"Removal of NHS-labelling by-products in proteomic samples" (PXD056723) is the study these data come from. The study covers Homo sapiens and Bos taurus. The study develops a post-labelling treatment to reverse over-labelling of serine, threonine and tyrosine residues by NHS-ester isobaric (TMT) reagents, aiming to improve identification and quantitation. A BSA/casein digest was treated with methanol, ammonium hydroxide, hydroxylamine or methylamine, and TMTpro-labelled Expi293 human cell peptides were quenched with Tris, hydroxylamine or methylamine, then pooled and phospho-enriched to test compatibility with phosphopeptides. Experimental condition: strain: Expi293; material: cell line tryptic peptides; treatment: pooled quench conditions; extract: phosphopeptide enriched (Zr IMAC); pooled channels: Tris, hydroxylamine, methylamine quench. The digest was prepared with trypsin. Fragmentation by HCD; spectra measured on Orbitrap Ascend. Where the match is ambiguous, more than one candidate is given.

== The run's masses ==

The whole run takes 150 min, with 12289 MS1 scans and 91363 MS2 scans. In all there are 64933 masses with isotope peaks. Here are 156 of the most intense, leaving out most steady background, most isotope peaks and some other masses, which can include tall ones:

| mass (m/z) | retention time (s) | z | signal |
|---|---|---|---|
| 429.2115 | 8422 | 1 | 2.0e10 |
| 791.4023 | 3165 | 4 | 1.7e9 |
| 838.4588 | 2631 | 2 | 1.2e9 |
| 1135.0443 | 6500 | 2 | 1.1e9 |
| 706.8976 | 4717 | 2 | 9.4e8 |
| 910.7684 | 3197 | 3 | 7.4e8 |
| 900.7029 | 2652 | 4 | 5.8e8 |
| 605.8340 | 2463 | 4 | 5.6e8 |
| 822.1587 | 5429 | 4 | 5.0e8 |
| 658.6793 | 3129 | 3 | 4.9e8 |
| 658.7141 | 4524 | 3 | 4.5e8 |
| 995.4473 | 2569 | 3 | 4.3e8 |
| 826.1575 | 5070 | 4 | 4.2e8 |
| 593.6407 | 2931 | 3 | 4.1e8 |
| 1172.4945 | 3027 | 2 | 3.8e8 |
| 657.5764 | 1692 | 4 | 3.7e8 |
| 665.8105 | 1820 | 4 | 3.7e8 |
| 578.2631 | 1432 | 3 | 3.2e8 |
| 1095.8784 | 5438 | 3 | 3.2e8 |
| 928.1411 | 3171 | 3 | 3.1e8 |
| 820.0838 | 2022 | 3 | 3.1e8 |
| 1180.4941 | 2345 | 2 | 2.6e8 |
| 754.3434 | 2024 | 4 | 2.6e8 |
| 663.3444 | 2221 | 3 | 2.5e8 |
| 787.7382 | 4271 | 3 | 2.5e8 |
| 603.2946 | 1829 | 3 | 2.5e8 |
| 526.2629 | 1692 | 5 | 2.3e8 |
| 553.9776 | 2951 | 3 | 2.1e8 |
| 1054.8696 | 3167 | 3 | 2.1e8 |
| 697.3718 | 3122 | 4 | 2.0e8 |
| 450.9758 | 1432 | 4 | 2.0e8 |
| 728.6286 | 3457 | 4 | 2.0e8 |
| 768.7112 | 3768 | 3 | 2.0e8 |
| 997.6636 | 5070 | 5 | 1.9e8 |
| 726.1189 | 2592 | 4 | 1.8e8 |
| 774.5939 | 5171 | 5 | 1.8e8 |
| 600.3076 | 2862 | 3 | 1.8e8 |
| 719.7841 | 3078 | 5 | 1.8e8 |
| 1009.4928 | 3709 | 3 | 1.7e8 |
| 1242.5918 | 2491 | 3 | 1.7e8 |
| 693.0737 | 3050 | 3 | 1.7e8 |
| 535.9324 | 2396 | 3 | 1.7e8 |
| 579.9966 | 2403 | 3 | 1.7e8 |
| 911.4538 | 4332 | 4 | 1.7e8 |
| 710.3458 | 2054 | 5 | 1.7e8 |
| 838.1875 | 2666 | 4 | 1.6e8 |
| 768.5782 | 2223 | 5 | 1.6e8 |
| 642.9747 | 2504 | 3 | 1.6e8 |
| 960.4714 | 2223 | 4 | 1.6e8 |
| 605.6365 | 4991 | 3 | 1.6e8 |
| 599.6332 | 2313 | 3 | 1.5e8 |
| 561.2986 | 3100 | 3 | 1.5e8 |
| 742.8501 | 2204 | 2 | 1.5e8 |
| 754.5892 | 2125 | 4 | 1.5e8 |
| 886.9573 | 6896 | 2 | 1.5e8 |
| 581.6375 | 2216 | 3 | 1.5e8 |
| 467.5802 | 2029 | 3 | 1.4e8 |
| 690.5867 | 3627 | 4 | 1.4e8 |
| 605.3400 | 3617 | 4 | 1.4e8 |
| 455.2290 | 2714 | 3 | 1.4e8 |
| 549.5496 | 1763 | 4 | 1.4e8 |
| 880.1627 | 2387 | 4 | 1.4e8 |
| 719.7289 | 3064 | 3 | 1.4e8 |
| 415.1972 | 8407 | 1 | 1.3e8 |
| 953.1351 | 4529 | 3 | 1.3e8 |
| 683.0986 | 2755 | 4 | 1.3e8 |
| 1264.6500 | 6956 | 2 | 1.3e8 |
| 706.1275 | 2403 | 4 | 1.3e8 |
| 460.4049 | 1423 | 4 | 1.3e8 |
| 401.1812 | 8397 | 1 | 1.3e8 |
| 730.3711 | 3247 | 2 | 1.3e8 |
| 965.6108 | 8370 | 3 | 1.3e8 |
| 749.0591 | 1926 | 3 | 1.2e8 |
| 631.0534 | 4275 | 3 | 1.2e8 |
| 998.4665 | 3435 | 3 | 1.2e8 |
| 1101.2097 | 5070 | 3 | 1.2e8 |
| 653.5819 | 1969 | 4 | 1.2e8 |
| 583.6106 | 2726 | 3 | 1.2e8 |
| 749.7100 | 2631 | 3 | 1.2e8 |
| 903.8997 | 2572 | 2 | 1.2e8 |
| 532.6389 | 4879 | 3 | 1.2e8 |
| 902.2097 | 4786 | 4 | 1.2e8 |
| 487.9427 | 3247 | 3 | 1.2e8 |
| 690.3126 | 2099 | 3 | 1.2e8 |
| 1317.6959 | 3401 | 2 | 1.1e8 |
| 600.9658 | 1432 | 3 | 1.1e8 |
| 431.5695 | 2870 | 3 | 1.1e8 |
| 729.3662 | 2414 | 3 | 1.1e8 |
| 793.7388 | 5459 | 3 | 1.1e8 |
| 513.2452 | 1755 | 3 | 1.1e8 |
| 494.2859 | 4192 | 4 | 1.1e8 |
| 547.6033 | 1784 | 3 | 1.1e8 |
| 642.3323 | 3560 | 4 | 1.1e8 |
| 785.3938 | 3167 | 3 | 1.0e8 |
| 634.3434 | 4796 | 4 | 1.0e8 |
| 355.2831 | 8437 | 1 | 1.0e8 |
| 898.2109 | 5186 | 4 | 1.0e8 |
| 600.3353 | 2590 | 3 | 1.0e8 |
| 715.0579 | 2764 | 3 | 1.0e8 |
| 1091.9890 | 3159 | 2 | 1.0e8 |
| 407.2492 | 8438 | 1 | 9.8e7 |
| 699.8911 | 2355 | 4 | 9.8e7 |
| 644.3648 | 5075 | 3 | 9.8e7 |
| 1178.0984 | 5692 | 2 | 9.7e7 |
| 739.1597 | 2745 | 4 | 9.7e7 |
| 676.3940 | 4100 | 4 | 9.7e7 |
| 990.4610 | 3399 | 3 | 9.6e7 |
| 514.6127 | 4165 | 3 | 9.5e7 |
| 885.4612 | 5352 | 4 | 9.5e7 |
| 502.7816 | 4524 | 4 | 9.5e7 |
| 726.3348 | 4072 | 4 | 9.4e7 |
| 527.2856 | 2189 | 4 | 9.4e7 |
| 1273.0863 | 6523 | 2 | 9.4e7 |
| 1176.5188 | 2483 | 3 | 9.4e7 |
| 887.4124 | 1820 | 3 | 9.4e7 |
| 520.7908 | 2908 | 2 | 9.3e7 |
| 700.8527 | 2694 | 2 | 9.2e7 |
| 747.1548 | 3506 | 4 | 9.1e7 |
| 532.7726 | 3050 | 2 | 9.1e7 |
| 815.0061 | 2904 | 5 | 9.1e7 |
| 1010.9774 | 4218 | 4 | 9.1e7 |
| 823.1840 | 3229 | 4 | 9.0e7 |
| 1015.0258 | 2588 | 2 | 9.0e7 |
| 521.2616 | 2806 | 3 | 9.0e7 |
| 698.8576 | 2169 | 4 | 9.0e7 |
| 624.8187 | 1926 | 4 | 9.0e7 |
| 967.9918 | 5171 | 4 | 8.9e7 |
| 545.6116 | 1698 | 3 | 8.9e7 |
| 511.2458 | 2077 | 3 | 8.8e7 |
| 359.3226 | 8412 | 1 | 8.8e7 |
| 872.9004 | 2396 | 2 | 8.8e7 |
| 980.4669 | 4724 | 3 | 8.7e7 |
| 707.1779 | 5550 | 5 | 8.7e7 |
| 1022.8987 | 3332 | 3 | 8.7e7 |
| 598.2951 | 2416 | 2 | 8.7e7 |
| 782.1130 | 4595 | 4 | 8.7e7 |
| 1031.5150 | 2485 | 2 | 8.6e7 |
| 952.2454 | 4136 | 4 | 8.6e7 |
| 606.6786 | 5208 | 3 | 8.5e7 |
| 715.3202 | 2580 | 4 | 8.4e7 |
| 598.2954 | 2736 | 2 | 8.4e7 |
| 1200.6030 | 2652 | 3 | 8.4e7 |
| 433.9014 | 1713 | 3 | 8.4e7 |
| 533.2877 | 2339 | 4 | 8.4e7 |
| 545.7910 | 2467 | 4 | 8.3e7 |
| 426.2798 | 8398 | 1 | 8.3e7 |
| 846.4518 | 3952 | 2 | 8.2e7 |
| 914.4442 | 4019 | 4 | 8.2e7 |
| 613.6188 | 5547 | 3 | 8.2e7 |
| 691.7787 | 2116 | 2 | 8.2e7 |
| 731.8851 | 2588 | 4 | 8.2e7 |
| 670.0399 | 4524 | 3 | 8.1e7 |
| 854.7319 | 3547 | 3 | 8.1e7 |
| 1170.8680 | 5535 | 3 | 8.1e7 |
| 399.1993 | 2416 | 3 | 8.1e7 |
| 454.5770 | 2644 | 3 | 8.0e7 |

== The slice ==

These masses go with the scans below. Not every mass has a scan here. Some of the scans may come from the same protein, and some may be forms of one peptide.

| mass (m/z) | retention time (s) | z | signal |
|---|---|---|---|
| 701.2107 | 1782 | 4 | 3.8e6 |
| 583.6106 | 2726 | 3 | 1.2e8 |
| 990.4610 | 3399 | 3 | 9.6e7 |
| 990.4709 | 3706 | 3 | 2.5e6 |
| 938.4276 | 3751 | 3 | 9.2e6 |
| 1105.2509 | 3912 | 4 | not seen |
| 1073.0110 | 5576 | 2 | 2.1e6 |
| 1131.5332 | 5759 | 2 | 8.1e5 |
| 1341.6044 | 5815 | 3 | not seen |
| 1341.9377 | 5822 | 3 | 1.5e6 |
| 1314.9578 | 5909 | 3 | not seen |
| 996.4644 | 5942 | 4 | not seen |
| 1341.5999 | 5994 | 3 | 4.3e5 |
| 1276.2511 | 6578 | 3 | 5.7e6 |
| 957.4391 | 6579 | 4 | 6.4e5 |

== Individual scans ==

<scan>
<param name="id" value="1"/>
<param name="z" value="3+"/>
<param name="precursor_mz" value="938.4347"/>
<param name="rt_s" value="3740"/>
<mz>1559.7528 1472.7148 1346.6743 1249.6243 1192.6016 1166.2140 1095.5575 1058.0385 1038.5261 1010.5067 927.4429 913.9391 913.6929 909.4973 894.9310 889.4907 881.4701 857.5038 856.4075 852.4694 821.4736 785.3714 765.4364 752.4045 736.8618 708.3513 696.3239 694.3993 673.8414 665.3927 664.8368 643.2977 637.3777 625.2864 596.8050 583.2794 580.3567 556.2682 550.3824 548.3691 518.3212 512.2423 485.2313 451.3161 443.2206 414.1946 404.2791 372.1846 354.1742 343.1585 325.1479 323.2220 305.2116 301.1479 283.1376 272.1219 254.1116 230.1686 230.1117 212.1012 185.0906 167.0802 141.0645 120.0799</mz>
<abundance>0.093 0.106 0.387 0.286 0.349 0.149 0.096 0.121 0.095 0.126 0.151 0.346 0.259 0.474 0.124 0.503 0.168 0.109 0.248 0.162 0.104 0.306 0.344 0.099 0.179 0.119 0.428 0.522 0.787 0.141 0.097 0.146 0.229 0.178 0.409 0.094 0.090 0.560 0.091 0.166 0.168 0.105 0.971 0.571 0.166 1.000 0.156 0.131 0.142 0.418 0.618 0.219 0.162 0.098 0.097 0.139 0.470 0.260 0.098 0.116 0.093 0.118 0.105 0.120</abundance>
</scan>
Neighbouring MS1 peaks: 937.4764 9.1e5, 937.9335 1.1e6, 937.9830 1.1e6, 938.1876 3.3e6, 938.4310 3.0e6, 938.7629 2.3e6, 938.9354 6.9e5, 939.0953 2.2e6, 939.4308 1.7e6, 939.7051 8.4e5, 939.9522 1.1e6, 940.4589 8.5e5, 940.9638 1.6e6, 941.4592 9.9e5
Call: [Acetyl]-AASAAAASAAAASAASGS[Phospho]PGPGEGSAGGEK[TMTpro] - 0.95
Protein: Transcription intermediary factor 1-beta (TRIM28, Q13263)
Interpreted peaks:
m/z 167.0802: b(2)-H2O
m/z 185.0906: b(2)
m/z 212.1012: internal-GPG
m/z 230.1117: internal-ASA
m/z 254.1116: b(3)-H2O
m/z 272.1219: b(3)
m/z 301.1479: internal-ASAA
m/z 305.2116: cleaved tag
m/z 325.1479: b(4)-H2O
m/z 343.1585: b(4)
m/z 414.1946: b(5)
m/z 451.3161: y(1)
m/z 485.2313: b(6)
m/z 556.2682: b(7)
m/z 580.3567: y(2)
m/z 596.8050: y(10)++
m/z 625.2864: b(8)-H2O
m/z 637.3777: y(3)
m/z 643.2977: b(8)
m/z 664.8368: y(12)-H2O++
m/z 673.8414: y(12)++
m/z 694.3993: y(4)
m/z 696.3239: b(9)-H2O
m/z 708.3513: y(13)-H3PO4++
m/z 736.8618: y(14)-H3PO4++
m/z 765.4364: y(5)
m/z 785.3714: b(10)
m/z 852.4694: y(6)
m/z 856.4075: b(11)
m/z 894.9310: y(18)-H3PO4++
m/z 927.4429: b(12)
m/z 1038.5261: y(8)
m/z 1095.5575: y(9)
m/z 1192.6016: y(10)
m/z 1249.6243: y(11)
m/z 1346.6743: y(12)
m/z 1472.7148: y(14)-H3PO4
m/z 1559.7528: y(15)-H3PO4

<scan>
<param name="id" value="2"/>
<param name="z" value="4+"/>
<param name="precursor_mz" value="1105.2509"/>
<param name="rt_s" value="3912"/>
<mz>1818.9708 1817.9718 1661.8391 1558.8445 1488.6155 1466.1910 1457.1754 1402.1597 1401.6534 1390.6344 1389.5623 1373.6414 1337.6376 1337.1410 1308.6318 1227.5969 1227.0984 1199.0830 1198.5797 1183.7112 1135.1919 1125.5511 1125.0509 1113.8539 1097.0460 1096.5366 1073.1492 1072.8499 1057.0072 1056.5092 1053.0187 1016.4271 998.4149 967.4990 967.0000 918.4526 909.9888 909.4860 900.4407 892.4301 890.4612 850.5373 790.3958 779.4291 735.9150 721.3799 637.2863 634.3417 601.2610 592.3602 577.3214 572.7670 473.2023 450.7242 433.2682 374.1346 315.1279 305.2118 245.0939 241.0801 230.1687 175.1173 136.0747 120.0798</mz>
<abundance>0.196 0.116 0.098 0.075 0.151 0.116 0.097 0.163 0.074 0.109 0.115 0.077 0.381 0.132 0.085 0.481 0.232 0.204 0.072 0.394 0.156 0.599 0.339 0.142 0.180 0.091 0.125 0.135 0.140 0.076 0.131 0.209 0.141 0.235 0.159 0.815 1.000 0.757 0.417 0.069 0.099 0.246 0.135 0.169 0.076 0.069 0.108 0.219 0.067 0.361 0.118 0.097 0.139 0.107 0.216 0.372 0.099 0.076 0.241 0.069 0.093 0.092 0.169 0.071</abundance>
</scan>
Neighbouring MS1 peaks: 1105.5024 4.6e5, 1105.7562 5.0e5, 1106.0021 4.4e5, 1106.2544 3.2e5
Call: [TMTpro]-QGSGSS[Phospho]QPM[Oxidation]EVQEGYGFGSGDDPYSSAEPHVSGVK[TMTpro]R - 0.60 / [TMTpro]-QGSGS[Phospho]SQPM[Oxidation]EVQEGYGFGSGDDPYSSAEPHVSGVK[TMTpro]R - 0.35
Too few site-determining ions to place the modification firmly.
Protein: Transcription intermediary factor 1-beta (TRIM28, Q13263)
Interpreted peaks (top candidate):
m/z 120.0798: immonium F
m/z 136.0747: immonium Y
m/z 175.1173: y(1)
m/z 245.0939: internal-PM[Oxidation]
m/z 305.2118: cleaved tag
m/z 315.1279: internal-QEG
m/z 374.1346: internal-PM[Oxidation]E
m/z 433.2682: b(1)
m/z 473.2023: internal-PM[Oxidation]EV
m/z 577.3214: b(3)
m/z 592.3602: y(8)++
m/z 601.2610: internal-PM[Oxidation]EVQ
m/z 634.3417: b(4)
m/z 721.3799: b(5)
m/z 735.9150: y(11)++
m/z 779.4291: y(12)++
m/z 790.3958: b(6)-H3PO4
m/z 850.5373: y(5)
m/z 909.4860: y(14)++
m/z 909.9888: y(14)++ M+1
m/z 918.4526: b(7)-H3PO4
m/z 967.0000: y(15)++
m/z 967.4990: y(15)++ M+1
m/z 998.4149: b(7)-H2O
m/z 1016.4271: b(7)
m/z 1053.0187: y(17)++
m/z 1096.5366: y(18)++
m/z 1097.0460: y(18)++ M+1
m/z 1125.0509: y(19)++
m/z 1125.5511: y(19)++ M+1
m/z 1183.7112: y(8)
m/z 1198.5797: y(20)++
m/z 1227.0984: y(21)++
m/z 1227.5969: y(21)++ M+1
m/z 1308.6318: y(22)++
m/z 1337.1410: y(23)++
m/z 1337.6376: y(23)++ M+1
m/z 1389.5623: b(10)
m/z 1390.6344: b(11)-H3PO4
m/z 1401.6534: y(24)++
m/z 1402.1597: y(24)++ M+1
m/z 1457.1754: y(25)-NH3++
m/z 1488.6155: b(11)
m/z 1817.9718: y(14)
m/z 1818.9708: y(14) M+1

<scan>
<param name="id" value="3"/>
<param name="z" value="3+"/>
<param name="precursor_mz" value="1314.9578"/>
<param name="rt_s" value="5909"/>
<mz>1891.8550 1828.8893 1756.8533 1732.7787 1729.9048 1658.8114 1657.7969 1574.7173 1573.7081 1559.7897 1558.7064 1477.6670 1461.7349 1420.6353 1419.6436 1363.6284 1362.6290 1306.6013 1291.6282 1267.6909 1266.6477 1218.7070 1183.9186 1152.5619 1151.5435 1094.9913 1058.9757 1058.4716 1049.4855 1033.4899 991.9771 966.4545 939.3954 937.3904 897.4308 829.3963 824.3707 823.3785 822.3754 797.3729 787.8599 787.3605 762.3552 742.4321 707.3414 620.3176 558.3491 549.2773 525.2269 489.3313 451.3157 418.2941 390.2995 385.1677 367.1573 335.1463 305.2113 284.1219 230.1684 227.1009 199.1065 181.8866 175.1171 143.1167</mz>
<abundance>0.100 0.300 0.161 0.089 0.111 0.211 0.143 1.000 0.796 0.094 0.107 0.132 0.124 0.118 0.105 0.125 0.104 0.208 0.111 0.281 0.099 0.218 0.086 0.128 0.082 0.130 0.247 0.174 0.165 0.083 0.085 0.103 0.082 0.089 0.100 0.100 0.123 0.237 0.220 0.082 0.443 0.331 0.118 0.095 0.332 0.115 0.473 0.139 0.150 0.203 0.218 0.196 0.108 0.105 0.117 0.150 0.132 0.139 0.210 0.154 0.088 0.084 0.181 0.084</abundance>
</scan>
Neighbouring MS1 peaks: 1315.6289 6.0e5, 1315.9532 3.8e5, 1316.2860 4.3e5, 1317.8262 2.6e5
Call: [TMTpro]-LAS[Phospho]PSGSTSSGLEVVAPEGTSAPGGGPGTLDDSATIC[Carbamidomethyl]R - 0.98
Protein: Transcription intermediary factor 1-beta (TRIM28, Q13263)
Interpreted peaks:
m/z 175.1171: y(1)
m/z 199.1065: internal-PE-CO
m/z 227.1009: internal-PE
m/z 284.1219: internal-PEG
m/z 305.2113: cleaved tag
m/z 335.1463: y(2)
m/z 385.1677: internal-PEGT
m/z 390.2995: a(1)
m/z 418.2941: b(1)
m/z 489.3313: b(2)
m/z 549.2773: y(4)
m/z 558.3491: b(3)-H3PO4
m/z 620.3176: y(5)
m/z 707.3414: y(6)
m/z 742.4321: b(5)-H3PO4
m/z 787.3605: y(16)++
m/z 787.8599: y(16)++ M+1
m/z 822.3754: y(7)
m/z 897.4308: b(6)
m/z 937.3904: y(8)
m/z 966.4545: b(7)-H2O
m/z 1049.4855: y(22)-H2O++
m/z 1058.4716: y(22)++
m/z 1058.9757: y(22)++ M+1
m/z 1151.5435: y(10)
m/z 1362.6290: y(13)
m/z 1363.6284: y(13) M+1
m/z 1419.6436: y(14)
m/z 1420.6353: y(30)-H2O++
m/z 1558.7064: b(13)
m/z 1559.7897: b(14)-H3PO4
m/z 1573.7081: y(16)
m/z 1574.7173: y(16) M+1
m/z 1657.7969: b(14)
m/z 1658.8114: b(14) M+1
m/z 1729.9048: b(16)-H3PO4
m/z 1756.8533: b(15)

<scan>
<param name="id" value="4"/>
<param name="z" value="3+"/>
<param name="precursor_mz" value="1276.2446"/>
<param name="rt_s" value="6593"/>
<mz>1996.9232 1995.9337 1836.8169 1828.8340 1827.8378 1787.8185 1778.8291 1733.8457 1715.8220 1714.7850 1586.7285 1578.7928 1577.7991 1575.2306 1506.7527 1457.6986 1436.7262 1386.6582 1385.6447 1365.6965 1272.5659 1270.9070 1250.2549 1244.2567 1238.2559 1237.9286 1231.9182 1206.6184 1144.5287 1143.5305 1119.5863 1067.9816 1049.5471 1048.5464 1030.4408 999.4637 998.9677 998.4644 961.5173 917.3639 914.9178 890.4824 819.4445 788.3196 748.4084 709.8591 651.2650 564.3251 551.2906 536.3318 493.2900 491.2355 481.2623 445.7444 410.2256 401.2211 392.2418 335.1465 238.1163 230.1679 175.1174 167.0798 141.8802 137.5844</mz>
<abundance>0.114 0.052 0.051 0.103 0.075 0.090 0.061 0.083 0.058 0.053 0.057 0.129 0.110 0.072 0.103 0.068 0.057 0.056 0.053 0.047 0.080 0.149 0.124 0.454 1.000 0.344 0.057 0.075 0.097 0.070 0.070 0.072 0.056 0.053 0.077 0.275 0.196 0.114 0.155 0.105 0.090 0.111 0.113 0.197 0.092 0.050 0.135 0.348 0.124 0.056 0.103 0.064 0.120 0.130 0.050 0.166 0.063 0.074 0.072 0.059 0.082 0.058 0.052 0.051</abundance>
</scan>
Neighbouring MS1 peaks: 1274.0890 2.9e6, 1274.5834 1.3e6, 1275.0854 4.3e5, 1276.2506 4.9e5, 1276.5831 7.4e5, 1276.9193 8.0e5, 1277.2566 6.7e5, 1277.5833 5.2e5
Call: [TMTpro]-STAPSAAASASASAAASS[Phospho]PAGGGAEALELLEHC[Carbamidomethyl]GVC[Carbamidomethyl]R - 0.90 / [TMTpro]-STAPSAAASASASAAAS[Phospho]SPAGGGAEALELLEHC[Carbamidomethyl]GVC[Carbamidomethyl]R - 0.10
Too few site-determining ions to place the modification firmly.
Protein: Transcription intermediary factor 1-beta (TRIM28, Q13263)
Interpreted peaks (top candidate):
m/z 175.1174: y(1)
m/z 335.1465: y(2)
m/z 392.2418: b(1)
m/z 491.2355: y(4)
m/z 493.2900: b(2)
m/z 536.3318: a(3)
m/z 564.3251: b(3)
m/z 651.2650: y(5)
m/z 748.4084: b(5)
m/z 788.3196: y(6)
m/z 819.4445: b(6)
m/z 890.4824: b(7)
m/z 917.3639: y(7)
m/z 961.5173: b(8)
m/z 998.4644: y(19)++
m/z 998.9677: y(19)++ M+1
m/z 999.4637: y(19)++ M+2
m/z 1030.4408: y(8)
m/z 1048.5464: b(9)
m/z 1049.5471: b(9) M+1
m/z 1119.5863: b(10)
m/z 1143.5305: y(9)
m/z 1144.5287: y(9) M+1
m/z 1206.6184: b(11)
m/z 1272.5659: y(10)
m/z 1385.6447: y(11)
m/z 1386.6582: y(11) M+1
m/z 1506.7527: b(15)
m/z 1577.7991: b(16)
m/z 1578.7928: b(16) M+1
m/z 1733.8457: b(18)-H3PO4
m/z 1827.8378: y(17)
m/z 1828.8340: y(17) M+1
m/z 1995.9337: y(19)
m/z 1996.9232: y(19) M+1

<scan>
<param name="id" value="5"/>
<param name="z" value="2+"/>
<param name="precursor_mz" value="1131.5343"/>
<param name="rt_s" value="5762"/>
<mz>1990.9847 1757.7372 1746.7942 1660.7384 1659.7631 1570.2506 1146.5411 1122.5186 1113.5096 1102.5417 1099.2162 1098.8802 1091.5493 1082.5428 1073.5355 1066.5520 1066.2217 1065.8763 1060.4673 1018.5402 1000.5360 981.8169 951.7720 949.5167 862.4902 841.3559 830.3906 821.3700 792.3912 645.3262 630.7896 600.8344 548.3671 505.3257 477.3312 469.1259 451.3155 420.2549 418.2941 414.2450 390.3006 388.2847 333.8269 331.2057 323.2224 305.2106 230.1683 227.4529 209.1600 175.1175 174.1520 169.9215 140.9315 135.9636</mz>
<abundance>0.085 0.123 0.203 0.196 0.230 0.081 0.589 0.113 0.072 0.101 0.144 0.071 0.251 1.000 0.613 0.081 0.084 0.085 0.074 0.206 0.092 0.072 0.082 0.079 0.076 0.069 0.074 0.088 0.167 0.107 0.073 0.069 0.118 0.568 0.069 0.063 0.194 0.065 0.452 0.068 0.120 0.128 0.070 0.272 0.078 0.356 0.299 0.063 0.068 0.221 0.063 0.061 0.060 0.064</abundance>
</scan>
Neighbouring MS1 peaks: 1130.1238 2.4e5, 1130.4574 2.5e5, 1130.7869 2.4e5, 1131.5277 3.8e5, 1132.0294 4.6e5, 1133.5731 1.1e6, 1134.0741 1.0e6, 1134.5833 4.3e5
Call: [TMTpro]-LSPPYSS[Phospho]PQEFAQDVGR - 0.98
Protein: Transcription intermediary factor 1-beta (TRIM28, Q13263)
Interpreted peaks:
m/z 175.1175: y(1)
m/z 305.2106: cleaved tag
m/z 331.2057: y(3)
m/z 390.3006: a(1)
m/z 418.2941: b(1)
m/z 477.3312: a(2)
m/z 505.3257: b(2)
m/z 645.3262: y(6)
m/z 792.3912: y(7)
m/z 830.3906: y(15)-H3PO4++
m/z 862.4902: b(5)
m/z 949.5167: b(6)
m/z 1018.5402: b(7)-H3PO4
m/z 1082.5428: prec-H3PO4++
m/z 1122.5186: prec-H2O++
m/z 1146.5411: y(10)
m/z 1659.7631: y(15)-H3PO4
m/z 1746.7942: y(16)-H3PO4
m/z 1757.7372: y(15)

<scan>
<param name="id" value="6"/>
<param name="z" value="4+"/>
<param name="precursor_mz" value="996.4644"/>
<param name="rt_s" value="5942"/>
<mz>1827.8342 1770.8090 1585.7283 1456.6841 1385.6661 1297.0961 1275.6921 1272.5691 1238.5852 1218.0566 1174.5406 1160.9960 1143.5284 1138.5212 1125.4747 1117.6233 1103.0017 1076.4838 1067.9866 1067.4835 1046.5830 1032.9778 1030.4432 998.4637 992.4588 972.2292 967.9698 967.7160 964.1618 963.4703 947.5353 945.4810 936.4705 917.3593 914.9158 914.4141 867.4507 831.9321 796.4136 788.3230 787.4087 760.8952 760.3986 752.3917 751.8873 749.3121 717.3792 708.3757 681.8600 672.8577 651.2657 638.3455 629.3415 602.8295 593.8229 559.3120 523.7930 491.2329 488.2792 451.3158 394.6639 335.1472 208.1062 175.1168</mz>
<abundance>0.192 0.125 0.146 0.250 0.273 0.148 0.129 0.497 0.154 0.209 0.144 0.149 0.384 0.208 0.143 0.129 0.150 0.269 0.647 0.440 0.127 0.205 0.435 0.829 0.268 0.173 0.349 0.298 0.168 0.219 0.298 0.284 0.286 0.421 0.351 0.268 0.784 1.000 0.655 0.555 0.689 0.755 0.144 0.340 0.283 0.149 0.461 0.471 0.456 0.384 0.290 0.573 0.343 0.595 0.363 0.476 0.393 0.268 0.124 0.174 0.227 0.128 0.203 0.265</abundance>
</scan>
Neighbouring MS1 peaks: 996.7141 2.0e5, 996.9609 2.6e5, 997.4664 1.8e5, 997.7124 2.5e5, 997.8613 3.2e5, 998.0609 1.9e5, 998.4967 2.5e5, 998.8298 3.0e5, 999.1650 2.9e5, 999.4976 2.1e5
Against scan 4, this peptide measures about 156.12 Da heavier. The peaks in common include that scan's y(6), y(7), y(8), y(9), y(10), y(11), y(17) and y(19)++. Moved by the same mass: that scan's b(7) to 1046.5830 (b(8) here), b(8) to 1117.6233 (b(9) here), b(10) to 1275.6921 (b(11) here).
Call: [TMTpro]-RSTAPSAAASASASAAASS[Phospho]PAGGGAEALELLEHC[Carbamidomethyl]GVC[Carbamidomethyl]R - 0.98
Protein: Transcription intermediary factor 1-beta (TRIM28, Q13263)
Interpreted peaks:
m/z 175.1168: y(1)
m/z 335.1472: y(2)
m/z 394.6639: y(6)++
m/z 488.2792: b(7)++
m/z 491.2329: y(4)
m/z 523.7930: b(8)++
m/z 559.3120: b(9)++
m/z 593.8229: b(10)-H2O++
m/z 602.8295: b(10)++
m/z 629.3415: b(11)-H2O++
m/z 638.3455: b(11)++
m/z 651.2657: y(5)
m/z 672.8577: b(12)-H2O++
m/z 681.8600: b(12)++
m/z 708.3757: b(13)-H2O++
m/z 717.3792: b(13)++
m/z 751.8873: b(14)-H2O++
m/z 752.3917: b(14)-NH3++
m/z 760.8952: b(14)++
m/z 787.4087: b(15)-H2O++
m/z 788.3230: y(6)
m/z 796.4136: b(15)++
m/z 831.9321: b(16)++
m/z 867.4507: b(17)++
m/z 914.4141: y(17)++
m/z 914.9158: y(17)++ M+1
m/z 917.3593: y(7)
m/z 945.4810: b(19)-H3PO4++
m/z 998.4637: y(19)++
m/z 1030.4432: y(8)
m/z 1032.9778: y(20)-H3PO4++
m/z 1046.5830: b(8)
m/z 1076.4838: y(21)-H3PO4++
m/z 1117.6233: b(9)
m/z 1125.4747: y(21)++
m/z 1143.5284: y(9)
m/z 1160.9960: y(22)++
m/z 1272.5691: y(10)
m/z 1275.6921: b(11)
m/z 1385.6661: y(11)
m/z 1456.6841: y(12)
m/z 1585.7283: y(13)
m/z 1770.8090: y(16)
m/z 1827.8342: y(17)

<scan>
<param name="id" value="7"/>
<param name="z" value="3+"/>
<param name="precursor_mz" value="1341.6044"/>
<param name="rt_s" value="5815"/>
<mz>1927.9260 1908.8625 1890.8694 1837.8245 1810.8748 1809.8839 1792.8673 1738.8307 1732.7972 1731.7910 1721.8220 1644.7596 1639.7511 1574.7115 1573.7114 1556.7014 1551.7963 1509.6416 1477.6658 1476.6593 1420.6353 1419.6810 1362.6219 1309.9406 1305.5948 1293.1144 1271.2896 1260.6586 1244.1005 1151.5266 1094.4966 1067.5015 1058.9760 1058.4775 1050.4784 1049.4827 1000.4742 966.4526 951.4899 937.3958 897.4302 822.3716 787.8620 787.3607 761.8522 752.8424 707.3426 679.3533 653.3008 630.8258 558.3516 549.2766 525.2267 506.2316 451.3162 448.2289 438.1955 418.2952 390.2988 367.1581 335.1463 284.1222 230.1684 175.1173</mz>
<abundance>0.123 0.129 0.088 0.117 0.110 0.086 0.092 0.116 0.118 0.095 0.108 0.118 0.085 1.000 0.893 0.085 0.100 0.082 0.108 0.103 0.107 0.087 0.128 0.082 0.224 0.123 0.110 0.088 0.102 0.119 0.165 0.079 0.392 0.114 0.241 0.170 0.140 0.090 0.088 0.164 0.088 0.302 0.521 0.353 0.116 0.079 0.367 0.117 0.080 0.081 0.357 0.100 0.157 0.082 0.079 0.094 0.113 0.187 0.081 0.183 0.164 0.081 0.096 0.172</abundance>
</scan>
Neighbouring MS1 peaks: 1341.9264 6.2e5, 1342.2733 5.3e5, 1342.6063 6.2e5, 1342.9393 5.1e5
Relative to scan 3, this peptide measures about 79.94 Da heavier. The peaks in common include scan 3's y(6), y(7), y(8), y(10), y(13), y(16), y(16)++ and y(22)++.
Call: [TMTpro]-LAS[Phospho]PSGS[Phospho]TSSGLEVVAPEGTSAPGGGPGTLDDSATIC[Carbamidomethyl]R - 0.60 / [TMTpro]-LAS[Phospho]PSGSTSS[Phospho]GLEVVAPEGTSAPGGGPGTLDDSATIC[Carbamidomethyl]R - 0.15 / [TMTpro]-LAS[Phospho]PSGSTS[Phospho]SGLEVVAPEGTSAPGGGPGTLDDSATIC[Carbamidomethyl]R - 0.10 / [TMTpro]-LAS[Phospho]PSGST[Phospho]SSGLEVVAPEGTSAPGGGPGTLDDSATIC[Carbamidomethyl]R - 0.10
Too few site-determining ions to place the modification firmly.
Protein: Transcription intermediary factor 1-beta (TRIM28, Q13263)
Interpreted peaks (top candidate):
m/z 175.1173: y(1)
m/z 284.1222: internal-PEG
m/z 335.1463: y(2)
m/z 390.2988: a(1)
m/z 418.2952: b(1)
m/z 448.2289: y(3)
m/z 549.2766: y(4)
m/z 558.3516: b(3)-H3PO4
m/z 653.3008: y(12)++
m/z 707.3426: y(6)
m/z 787.3607: y(16)++
m/z 787.8620: y(16)++ M+1
m/z 822.3716: y(7)
m/z 897.4302: b(6)
m/z 937.3958: y(8)
m/z 966.4526: b(7)-H3PO4
m/z 1050.4784: y(9)
m/z 1058.4775: y(22)++
m/z 1067.5015: b(8)-H3PO4
m/z 1151.5266: y(10)
m/z 1305.5948: y(12)
m/z 1362.6219: y(13)
m/z 1476.6593: y(15)
m/z 1477.6658: y(15) M+1
m/z 1509.6416: b(12)
m/z 1573.7114: y(16)
m/z 1574.7115: y(16) M+1
m/z 1644.7596: y(17)
m/z 1731.7910: y(18)
m/z 1732.7972: y(18) M+1
m/z 1738.8307: b(15)-H3PO4
m/z 1809.8839: b(16)-H3PO4
m/z 1810.8748: b(16)-H3PO4 M+1

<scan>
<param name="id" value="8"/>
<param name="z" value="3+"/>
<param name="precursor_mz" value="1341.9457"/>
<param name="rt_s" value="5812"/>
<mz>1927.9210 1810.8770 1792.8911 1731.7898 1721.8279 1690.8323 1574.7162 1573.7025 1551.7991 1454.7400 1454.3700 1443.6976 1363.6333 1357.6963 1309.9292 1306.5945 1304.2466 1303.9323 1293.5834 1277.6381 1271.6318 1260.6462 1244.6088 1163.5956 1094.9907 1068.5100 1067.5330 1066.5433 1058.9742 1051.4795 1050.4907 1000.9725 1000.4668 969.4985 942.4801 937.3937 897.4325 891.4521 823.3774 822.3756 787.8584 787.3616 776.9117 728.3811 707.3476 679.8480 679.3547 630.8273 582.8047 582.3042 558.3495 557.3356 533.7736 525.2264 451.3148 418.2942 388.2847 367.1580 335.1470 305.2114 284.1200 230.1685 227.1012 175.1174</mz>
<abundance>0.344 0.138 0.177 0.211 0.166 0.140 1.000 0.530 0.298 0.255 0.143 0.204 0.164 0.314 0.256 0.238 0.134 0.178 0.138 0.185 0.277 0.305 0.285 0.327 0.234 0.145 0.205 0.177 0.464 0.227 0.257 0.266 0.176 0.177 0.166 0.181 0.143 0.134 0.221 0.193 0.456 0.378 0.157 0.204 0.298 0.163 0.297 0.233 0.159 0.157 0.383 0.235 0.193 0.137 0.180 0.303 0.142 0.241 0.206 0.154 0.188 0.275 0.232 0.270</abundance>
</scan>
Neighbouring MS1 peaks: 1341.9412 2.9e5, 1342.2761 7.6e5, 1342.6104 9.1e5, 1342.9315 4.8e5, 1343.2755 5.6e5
Call: [TMTpro]-LAS[Phospho]PSGSTSS[Phospho]GLEVVAPEGTSAPGGGPGTLDDSATIC[Carbamidomethyl]R as its M+1 isotope - 0.20 / [TMTpro]-LAS[Phospho]PSGSTS[Phospho]SGLEVVAPEGTSAPGGGPGTLDDSATIC[Carbamidomethyl]R as its M+1 isotope - 0.20 / [TMTpro]-LAS[Phospho]PSGS[Phospho]TSSGLEVVAPEGTSAPGGGPGTLDDSATIC[Carbamidomethyl]R as its M+1 isotope - 0.15 / [TMTpro]-LAS[Phospho]PSGSTSSGLEVVAPEGT[Phospho]SAPGGGPGTLDDSATIC[Carbamidomethyl]R as its M+1 isotope - 0.15
Too few site-determining ions to place the modification firmly.
Protein: Transcription intermediary factor 1-beta (TRIM28, Q13263), if the peptide is right
Interpreted peaks (top candidate):
m/z 175.1174: y(1)
m/z 284.1200: internal-PEG
m/z 305.2114: cleaved tag
m/z 335.1470: y(2)
m/z 418.2942: b(1)
m/z 558.3495: b(3)-H3PO4
m/z 707.3476: y(6)
m/z 787.3616: y(16)++
m/z 787.8584: y(16)++ M+1
m/z 822.3756: y(7)
m/z 823.3774: y(7) M+1
m/z 897.4325: b(6)
m/z 937.3937: y(8)
m/z 1050.4907: y(9)
m/z 1573.7025: y(16)
m/z 1574.7162: y(16) M+1
m/z 1731.7898: y(18)

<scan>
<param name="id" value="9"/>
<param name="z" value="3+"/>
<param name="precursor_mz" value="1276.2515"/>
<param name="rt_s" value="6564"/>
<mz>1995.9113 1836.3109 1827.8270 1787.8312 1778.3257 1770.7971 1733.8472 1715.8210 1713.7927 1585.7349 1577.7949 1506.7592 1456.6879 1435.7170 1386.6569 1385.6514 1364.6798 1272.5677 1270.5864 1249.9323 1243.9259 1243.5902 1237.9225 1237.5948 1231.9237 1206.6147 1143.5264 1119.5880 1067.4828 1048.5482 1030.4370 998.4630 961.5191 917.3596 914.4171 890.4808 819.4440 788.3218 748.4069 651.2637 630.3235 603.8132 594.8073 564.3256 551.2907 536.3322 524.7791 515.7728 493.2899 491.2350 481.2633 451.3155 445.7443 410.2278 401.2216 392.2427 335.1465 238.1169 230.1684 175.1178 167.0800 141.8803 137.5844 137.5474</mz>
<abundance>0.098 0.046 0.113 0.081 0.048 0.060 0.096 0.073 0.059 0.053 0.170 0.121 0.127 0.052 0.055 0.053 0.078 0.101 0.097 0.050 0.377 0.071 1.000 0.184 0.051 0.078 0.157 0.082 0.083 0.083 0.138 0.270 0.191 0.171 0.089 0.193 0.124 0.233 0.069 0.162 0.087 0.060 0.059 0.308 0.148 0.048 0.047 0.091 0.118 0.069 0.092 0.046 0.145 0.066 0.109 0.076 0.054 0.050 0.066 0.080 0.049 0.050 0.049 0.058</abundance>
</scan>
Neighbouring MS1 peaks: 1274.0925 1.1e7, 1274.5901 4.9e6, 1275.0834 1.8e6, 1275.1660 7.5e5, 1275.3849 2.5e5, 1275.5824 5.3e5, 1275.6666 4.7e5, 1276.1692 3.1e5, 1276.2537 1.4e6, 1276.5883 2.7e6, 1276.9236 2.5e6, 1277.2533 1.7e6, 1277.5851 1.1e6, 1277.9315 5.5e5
Same precursor as scan 4 and at about the same time. Shared peaks include scan 4's y(7), y(8), y(9), y(10), y(11), y(17), y(19) and y(19)++.
Call: [TMTpro]-STAPSAAASASASAAASS[Phospho]PAGGGAEALELLEHC[Carbamidomethyl]GVC[Carbamidomethyl]R - 0.95
Protein: Transcription intermediary factor 1-beta (TRIM28, Q13263)
Interpreted peaks:
m/z 175.1178: y(1)
m/z 335.1465: y(2)
m/z 392.2427: b(1)
m/z 491.2350: y(4)
m/z 493.2899: b(2)
m/z 536.3322: a(3)
m/z 564.3256: b(3)
m/z 651.2637: y(5)
m/z 748.4069: b(5)
m/z 788.3218: y(6)
m/z 819.4440: b(6)
m/z 890.4808: b(7)
m/z 914.4171: y(17)++
m/z 917.3596: y(7)
m/z 961.5191: b(8)
m/z 998.4630: y(19)++
m/z 1030.4370: y(8)
m/z 1048.5482: b(9)
m/z 1119.5880: b(10)
m/z 1143.5264: y(9)
m/z 1206.6147: b(11)
m/z 1243.5902: prec-H3PO4+++
m/z 1272.5677: y(10)
m/z 1364.6798: b(13)
m/z 1385.6514: y(11)
m/z 1386.6569: y(11) M+1
m/z 1435.7170: b(14)
m/z 1456.6879: y(12)
m/z 1506.7592: b(15)
m/z 1577.7949: b(16)
m/z 1585.7349: y(13)
m/z 1713.7927: y(15)
m/z 1733.8472: b(18)-H3PO4
m/z 1770.7971: y(16)
m/z 1827.8270: y(17)
m/z 1995.9113: y(19)

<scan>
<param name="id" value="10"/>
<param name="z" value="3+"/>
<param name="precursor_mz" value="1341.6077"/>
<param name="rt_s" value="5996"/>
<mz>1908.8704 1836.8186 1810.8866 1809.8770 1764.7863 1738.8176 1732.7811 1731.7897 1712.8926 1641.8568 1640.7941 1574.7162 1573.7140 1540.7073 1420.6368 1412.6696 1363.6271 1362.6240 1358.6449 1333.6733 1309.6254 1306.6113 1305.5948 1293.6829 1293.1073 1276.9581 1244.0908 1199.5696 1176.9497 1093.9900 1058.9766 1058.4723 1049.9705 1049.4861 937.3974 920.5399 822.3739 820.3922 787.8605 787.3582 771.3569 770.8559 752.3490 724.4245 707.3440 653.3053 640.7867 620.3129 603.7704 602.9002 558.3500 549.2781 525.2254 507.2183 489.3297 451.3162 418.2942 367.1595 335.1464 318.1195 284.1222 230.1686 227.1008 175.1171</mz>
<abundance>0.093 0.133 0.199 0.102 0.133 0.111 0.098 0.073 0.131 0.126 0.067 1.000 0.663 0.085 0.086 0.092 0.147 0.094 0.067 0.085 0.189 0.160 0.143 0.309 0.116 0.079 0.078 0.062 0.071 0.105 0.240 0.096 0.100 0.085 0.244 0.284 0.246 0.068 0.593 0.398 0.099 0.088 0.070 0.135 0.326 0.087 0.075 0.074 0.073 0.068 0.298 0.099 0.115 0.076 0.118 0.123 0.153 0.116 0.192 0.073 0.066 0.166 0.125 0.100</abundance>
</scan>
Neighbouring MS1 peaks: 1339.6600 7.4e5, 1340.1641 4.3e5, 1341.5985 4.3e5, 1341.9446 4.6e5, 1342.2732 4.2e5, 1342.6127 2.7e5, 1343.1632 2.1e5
Call: [TMTpro]-LAS[Phospho]PSGSTSS[Phospho]GLEVVAPEGTSAPGGGPGTLDDSATIC[Carbamidomethyl]R - 0.25 / [TMTpro]-LAS[Phospho]PSGSTS[Phospho]SGLEVVAPEGTSAPGGGPGTLDDSATIC[Carbamidomethyl]R - 0.20 / [TMTpro]-LAS[Phospho]PSGS[Phospho]TSSGLEVVAPEGTSAPGGGPGTLDDSATIC[Carbamidomethyl]R - 0.20 / [TMTpro]-LAS[Phospho]PS[Phospho]GSTSSGLEVVAPEGTSAPGGGPGTLDDSATIC[Carbamidomethyl]R - 0.15
Too few site-determining ions to place the modification firmly.
Protein: Transcription intermediary factor 1-beta (TRIM28, Q13263), if the peptide is right
Interpreted peaks (top candidate):
m/z 175.1171: y(1)
m/z 227.1008: internal-PE
m/z 284.1222: internal-PEG
m/z 318.1195: y(2)-NH3
m/z 335.1464: y(2)
m/z 418.2942: b(1)
m/z 489.3297: b(2)
m/z 549.2781: y(4)
m/z 558.3500: b(3)-H3PO4
m/z 620.3129: y(5)
m/z 653.3053: y(12)++
m/z 707.3440: y(6)
m/z 787.3582: y(16)++
m/z 787.8605: y(16)++ M+1
m/z 822.3739: y(7)
m/z 937.3974: y(8)
m/z 1049.9705: y(22)-NH3++
m/z 1058.4723: y(22)++
m/z 1093.9900: y(23)++
m/z 1305.5948: y(12)
m/z 1362.6240: y(13)
m/z 1363.6271: y(13) M+1
m/z 1540.7073: b(13)-H3PO4
m/z 1573.7140: y(16)
m/z 1574.7162: y(16) M+1
m/z 1731.7897: y(18)
m/z 1732.7811: y(18) M+1
m/z 1738.8176: b(15)-H3PO4
m/z 1809.8770: b(16)-H3PO4
m/z 1810.8866: b(16)-H3PO4 M+1
m/z 1836.8186: b(15)

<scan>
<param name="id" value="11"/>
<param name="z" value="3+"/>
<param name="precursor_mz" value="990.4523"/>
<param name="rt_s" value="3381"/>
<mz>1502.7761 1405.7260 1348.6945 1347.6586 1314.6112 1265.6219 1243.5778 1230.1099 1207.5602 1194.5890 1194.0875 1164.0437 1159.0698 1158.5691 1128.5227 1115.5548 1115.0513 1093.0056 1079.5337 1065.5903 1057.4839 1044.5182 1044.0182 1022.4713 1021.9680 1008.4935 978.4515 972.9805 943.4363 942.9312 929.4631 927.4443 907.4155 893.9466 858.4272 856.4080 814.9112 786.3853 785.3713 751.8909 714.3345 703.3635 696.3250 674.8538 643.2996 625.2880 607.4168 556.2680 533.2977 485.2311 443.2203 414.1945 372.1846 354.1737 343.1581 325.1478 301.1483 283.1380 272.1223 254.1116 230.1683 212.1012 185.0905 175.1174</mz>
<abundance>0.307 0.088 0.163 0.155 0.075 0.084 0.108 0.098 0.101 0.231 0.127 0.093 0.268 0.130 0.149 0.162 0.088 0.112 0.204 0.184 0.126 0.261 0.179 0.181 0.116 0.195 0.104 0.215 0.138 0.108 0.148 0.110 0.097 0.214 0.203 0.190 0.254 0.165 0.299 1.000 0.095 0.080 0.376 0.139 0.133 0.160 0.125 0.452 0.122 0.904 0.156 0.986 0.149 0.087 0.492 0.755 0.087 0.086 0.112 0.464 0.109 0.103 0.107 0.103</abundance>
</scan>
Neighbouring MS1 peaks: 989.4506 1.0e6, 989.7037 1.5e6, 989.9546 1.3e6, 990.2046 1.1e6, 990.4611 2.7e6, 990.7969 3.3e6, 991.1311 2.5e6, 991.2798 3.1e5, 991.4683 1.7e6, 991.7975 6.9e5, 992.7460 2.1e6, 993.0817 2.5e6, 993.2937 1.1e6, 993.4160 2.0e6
Relative to scan 1, the neutral mass is about 156.05 Da heavier. The peaks in common include that scan's b(4), b(5), b(6), b(7), b(8), b(10), b(11) and b(12).
Call: [Acetyl]-AASAAAASAAAASAASGS[Phospho]PGPGEGSAGGEK[TMTpro]R - 0.98
Protein: Transcription intermediary factor 1-beta (TRIM28, Q13263)
Interpreted peaks:
m/z 175.1174: y(1)
m/z 185.0905: b(2)
m/z 212.1012: internal-GPG
m/z 254.1116: b(3)-H2O
m/z 272.1223: b(3)
m/z 301.1483: internal-ASAA
m/z 325.1478: b(4)-H2O
m/z 343.1581: b(4)
m/z 414.1945: b(5)
m/z 485.2311: b(6)
m/z 533.2977: y(8)++
m/z 556.2680: b(7)
m/z 607.4168: y(2)
m/z 625.2880: b(8)-H2O
m/z 643.2996: b(8)
m/z 674.8538: y(11)++
m/z 696.3250: b(9)-H2O
m/z 703.3635: y(12)++
m/z 714.3345: b(9)
m/z 751.8909: y(13)++
m/z 785.3713: b(10)
m/z 814.9112: y(15)-H3PO4++
m/z 856.4080: b(11)
m/z 858.4272: y(16)-H3PO4++
m/z 893.9466: y(17)-H3PO4++
m/z 907.4155: y(16)++
m/z 927.4443: b(12)
m/z 929.4631: y(18)-H3PO4++
m/z 942.9312: y(17)++
m/z 943.4363: y(17)++ M+1
m/z 972.9805: y(19)-H3PO4++
m/z 978.4515: y(18)++
m/z 1008.4935: y(20)-H3PO4++
m/z 1021.9680: y(19)++
m/z 1022.4713: y(19)++ M+1
m/z 1044.0182: y(21)-H3PO4++
m/z 1044.5182: y(21)-H3PO4++ M+1
m/z 1057.4839: y(20)++
m/z 1065.5903: y(8)
m/z 1079.5337: y(22)-H3PO4++
m/z 1093.0056: y(21)++
m/z 1115.0513: y(23)-H3PO4++
m/z 1115.5548: y(23)-H3PO4++ M+1
m/z 1128.5227: y(22)++
m/z 1158.5691: y(24)-H3PO4++
m/z 1159.0698: y(24)-H3PO4++ M+1
m/z 1164.0437: y(23)++
m/z 1194.0875: y(25)-H3PO4++
m/z 1194.5890: y(25)-H3PO4++ M+1
m/z 1207.5602: y(24)++
m/z 1243.5778: b(16)
m/z 1348.6945: y(11)
m/z 1405.7260: y(12)
m/z 1502.7761: y(13)

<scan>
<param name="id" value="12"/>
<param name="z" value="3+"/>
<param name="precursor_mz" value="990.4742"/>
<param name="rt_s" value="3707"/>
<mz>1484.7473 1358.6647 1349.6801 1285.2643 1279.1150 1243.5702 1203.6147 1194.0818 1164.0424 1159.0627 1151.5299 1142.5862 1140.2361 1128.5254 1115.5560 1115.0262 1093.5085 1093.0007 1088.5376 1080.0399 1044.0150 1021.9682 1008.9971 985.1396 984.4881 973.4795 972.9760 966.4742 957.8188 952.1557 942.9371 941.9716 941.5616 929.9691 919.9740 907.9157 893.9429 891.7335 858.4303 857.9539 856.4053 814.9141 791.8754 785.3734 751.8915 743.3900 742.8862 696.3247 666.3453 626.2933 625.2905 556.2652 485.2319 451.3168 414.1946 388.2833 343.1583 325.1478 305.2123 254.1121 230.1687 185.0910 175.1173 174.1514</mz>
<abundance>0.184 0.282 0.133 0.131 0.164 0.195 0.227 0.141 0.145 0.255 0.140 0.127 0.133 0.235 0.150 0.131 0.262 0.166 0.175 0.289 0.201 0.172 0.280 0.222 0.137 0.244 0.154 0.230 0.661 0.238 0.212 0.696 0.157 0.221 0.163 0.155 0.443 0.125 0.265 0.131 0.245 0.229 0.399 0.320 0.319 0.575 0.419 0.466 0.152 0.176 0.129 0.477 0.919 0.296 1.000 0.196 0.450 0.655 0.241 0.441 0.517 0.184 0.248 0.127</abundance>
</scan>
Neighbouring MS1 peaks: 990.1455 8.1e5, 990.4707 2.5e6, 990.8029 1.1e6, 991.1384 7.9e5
The same precursor as scan 11, but 5 min later. A modification may sit on another residue here, which would move the fragments between the two sites. Shared peaks include that scan's b(11), b(16), y(1), y(17)++, y(19)++, y(21)++, y(22)++ and y(23)++.
Call: [Acetyl]-AASAAAASAAAASAASGSPGPGEGS[Phospho]AGGEK[TMTpro]R - 0.90
Protein: Transcription intermediary factor 1-beta (TRIM28, Q13263)
Interpreted peaks:
m/z 175.1173: y(1)
m/z 185.0910: b(2)
m/z 254.1121: b(3)-H2O
m/z 305.2123: cleaved tag
m/z 325.1478: b(4)-H2O
m/z 343.1583: b(4)
m/z 414.1946: b(5)
m/z 485.2319: b(6)
m/z 556.2652: b(7)
m/z 625.2905: b(8)-H2O
m/z 696.3247: b(9)-H2O
m/z 742.8862: y(13)-H3PO4++
m/z 743.3900: y(13)-H3PO4++ M+1
m/z 785.3734: b(10)
m/z 791.8754: y(13)++
m/z 814.9141: y(15)-H3PO4++
m/z 856.4053: b(11)
m/z 858.4303: y(16)-H3PO4++
m/z 893.9429: y(17)-H3PO4++
m/z 942.9371: y(17)++
m/z 972.9760: y(19)-H3PO4++
m/z 973.4795: y(19)-H3PO4++ M+1
m/z 1021.9682: y(19)++
m/z 1044.0150: y(21)-H3PO4++
m/z 1088.5376: y(7)
m/z 1093.0007: y(21)++
m/z 1093.5085: y(21)++ M+1
m/z 1128.5254: y(22)++
m/z 1164.0424: y(23)++
m/z 1194.0818: y(25)-H3PO4++
m/z 1243.5702: b(16)

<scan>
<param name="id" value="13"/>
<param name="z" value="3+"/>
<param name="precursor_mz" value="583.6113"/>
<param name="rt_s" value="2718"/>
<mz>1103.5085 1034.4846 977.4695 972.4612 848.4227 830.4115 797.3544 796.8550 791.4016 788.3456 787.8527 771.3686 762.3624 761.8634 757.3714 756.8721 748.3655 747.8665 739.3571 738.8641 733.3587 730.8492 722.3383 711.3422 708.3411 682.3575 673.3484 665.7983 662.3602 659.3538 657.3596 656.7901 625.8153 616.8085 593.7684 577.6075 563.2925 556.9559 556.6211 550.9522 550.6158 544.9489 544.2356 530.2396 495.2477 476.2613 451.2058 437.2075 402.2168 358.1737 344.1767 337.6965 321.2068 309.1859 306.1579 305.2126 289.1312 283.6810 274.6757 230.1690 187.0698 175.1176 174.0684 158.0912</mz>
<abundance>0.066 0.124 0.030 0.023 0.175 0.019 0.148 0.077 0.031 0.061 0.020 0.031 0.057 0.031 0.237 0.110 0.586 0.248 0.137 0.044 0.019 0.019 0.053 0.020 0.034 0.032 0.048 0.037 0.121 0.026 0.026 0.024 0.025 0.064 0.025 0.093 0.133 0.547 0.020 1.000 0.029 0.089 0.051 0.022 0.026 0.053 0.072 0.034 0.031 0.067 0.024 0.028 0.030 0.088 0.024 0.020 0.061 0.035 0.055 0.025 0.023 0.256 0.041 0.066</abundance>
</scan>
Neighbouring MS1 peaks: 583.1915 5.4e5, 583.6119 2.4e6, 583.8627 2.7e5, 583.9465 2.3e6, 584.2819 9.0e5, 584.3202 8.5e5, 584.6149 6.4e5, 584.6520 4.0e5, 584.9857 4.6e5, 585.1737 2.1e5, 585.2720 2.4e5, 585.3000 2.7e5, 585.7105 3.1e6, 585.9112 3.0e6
Call: [TMTpro]-SRS[Phospho]GEGEVSGLMR - 0.95 / [TMTpro]-S[Phospho]RSGEGEVSGLMR - 0.05
Too few site-determining ions to place the modification firmly.
Protein: Transcription intermediary factor 1-beta (TRIM28, Q13263)
Interpreted peaks (top candidate):
m/z 158.0912: y(1)-NH3
m/z 175.1176: y(1)
m/z 187.0698: internal-GE
m/z 274.6757: b(2)++
m/z 289.1312: y(2)-NH3
m/z 305.2126: cleaved tag
m/z 306.1579: y(2)
m/z 309.1859: b(3)-H3PO4++
m/z 337.6965: b(4)-H3PO4++
m/z 358.1737: b(3)++
m/z 402.2168: y(3)-NH3
m/z 451.2058: b(5)++
m/z 476.2613: y(4)
m/z 495.2477: b(7)-H3PO4++
m/z 544.2356: b(7)++
m/z 550.9522: prec-H3PO4+++
m/z 563.2925: y(5)
m/z 577.6075: prec-H2O+++
m/z 593.7684: b(8)++
m/z 616.8085: b(10)-H3PO4++
m/z 656.7901: b(10)-H2O++
m/z 662.3602: y(6)
m/z 665.7983: b(10)++
m/z 673.3484: b(11)-H3PO4++
m/z 722.3383: b(11)++
m/z 738.8641: b(12)-H3PO4++
m/z 787.8527: b(12)++
m/z 791.4016: y(7)
m/z 830.4115: y(8)-H2O
m/z 848.4227: y(8)
m/z 977.4695: y(9)
m/z 1034.4846: y(10)
m/z 1103.5085: y(11)-H3PO4

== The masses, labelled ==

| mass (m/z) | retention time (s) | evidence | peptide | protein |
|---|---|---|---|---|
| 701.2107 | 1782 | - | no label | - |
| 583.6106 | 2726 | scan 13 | [TMTpro]-SRS[Phospho]GEGEVSGLMR (site uncertain) | TRIM28 |
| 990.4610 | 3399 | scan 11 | [Acetyl]-AASAAAASAAAASAASGS[Phospho]PGPGEGSAGGEK[TMTpro]R | TRIM28 |
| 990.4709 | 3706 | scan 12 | [Acetyl]-AASAAAASAAAASAASGSPGPGEGS[Phospho]AGGEK[TMTpro]R | TRIM28 |
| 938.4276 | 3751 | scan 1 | [Acetyl]-AASAAAASAAAASAASGS[Phospho]PGPGEGSAGGEK[TMTpro] | TRIM28 |
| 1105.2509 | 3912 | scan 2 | [TMTpro]-QGSGSS[Phospho]QPM[Oxidation]EVQEGYGFGSGDDPYSSAEPHVSGVK[TMTpro]R (site uncertain) | TRIM28 |
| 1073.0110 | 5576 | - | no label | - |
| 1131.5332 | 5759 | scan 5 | [TMTpro]-LSPPYSS[Phospho]PQEFAQDVGR | TRIM28 |
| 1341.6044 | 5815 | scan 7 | [TMTpro]-LAS[Phospho]PSGS[Phospho]TSSGLEVVAPEGTSAPGGGPGTLDDSATIC[Carbamidomethyl]R (site uncertain) | TRIM28 |
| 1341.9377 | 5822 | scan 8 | [TMTpro]-LAS[Phospho]PSGSTSS[Phospho]GLEVVAPEGTSAPGGGPGTLDDSATIC[Carbamidomethyl]R as its M+1 isotope (only a guess) | TRIM28, if the peptide is right |
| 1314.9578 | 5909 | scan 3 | [TMTpro]-LAS[Phospho]PSGSTSSGLEVVAPEGTSAPGGGPGTLDDSATIC[Carbamidomethyl]R | TRIM28 |
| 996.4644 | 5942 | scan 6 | [TMTpro]-RSTAPSAAASASASAAASS[Phospho]PAGGGAEALELLEHC[Carbamidomethyl]GVC[Carbamidomethyl]R | TRIM28 |
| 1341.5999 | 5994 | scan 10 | [TMTpro]-LAS[Phospho]PSGSTSS[Phospho]GLEVVAPEGTSAPGGGPGTLDDSATIC[Carbamidomethyl]R (only a guess) | TRIM28, if the peptide is right |
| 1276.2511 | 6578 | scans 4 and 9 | [TMTpro]-STAPSAAASASASAAASS[Phospho]PAGGGAEALELLEHC[Carbamidomethyl]GVC[Carbamidomethyl]R | TRIM28 |
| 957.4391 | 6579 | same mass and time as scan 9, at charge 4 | [TMTpro]-STAPSAAASASASAAASS[Phospho]PAGGGAEALELLEHC[Carbamidomethyl]GVC[Carbamidomethyl]R | TRIM28 |

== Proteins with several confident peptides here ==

- Scans 1, 2, 3, 4, 5, 6, 7, 9, 11, 12 and 13: 8 peptides of Transcription intermediary factor 1-beta (TRIM28, Q13263). These scans cover residues 2-69, 435-483, 592-629 and 751-767 of its 835 residues. Scans 8 and 10 may belong here too.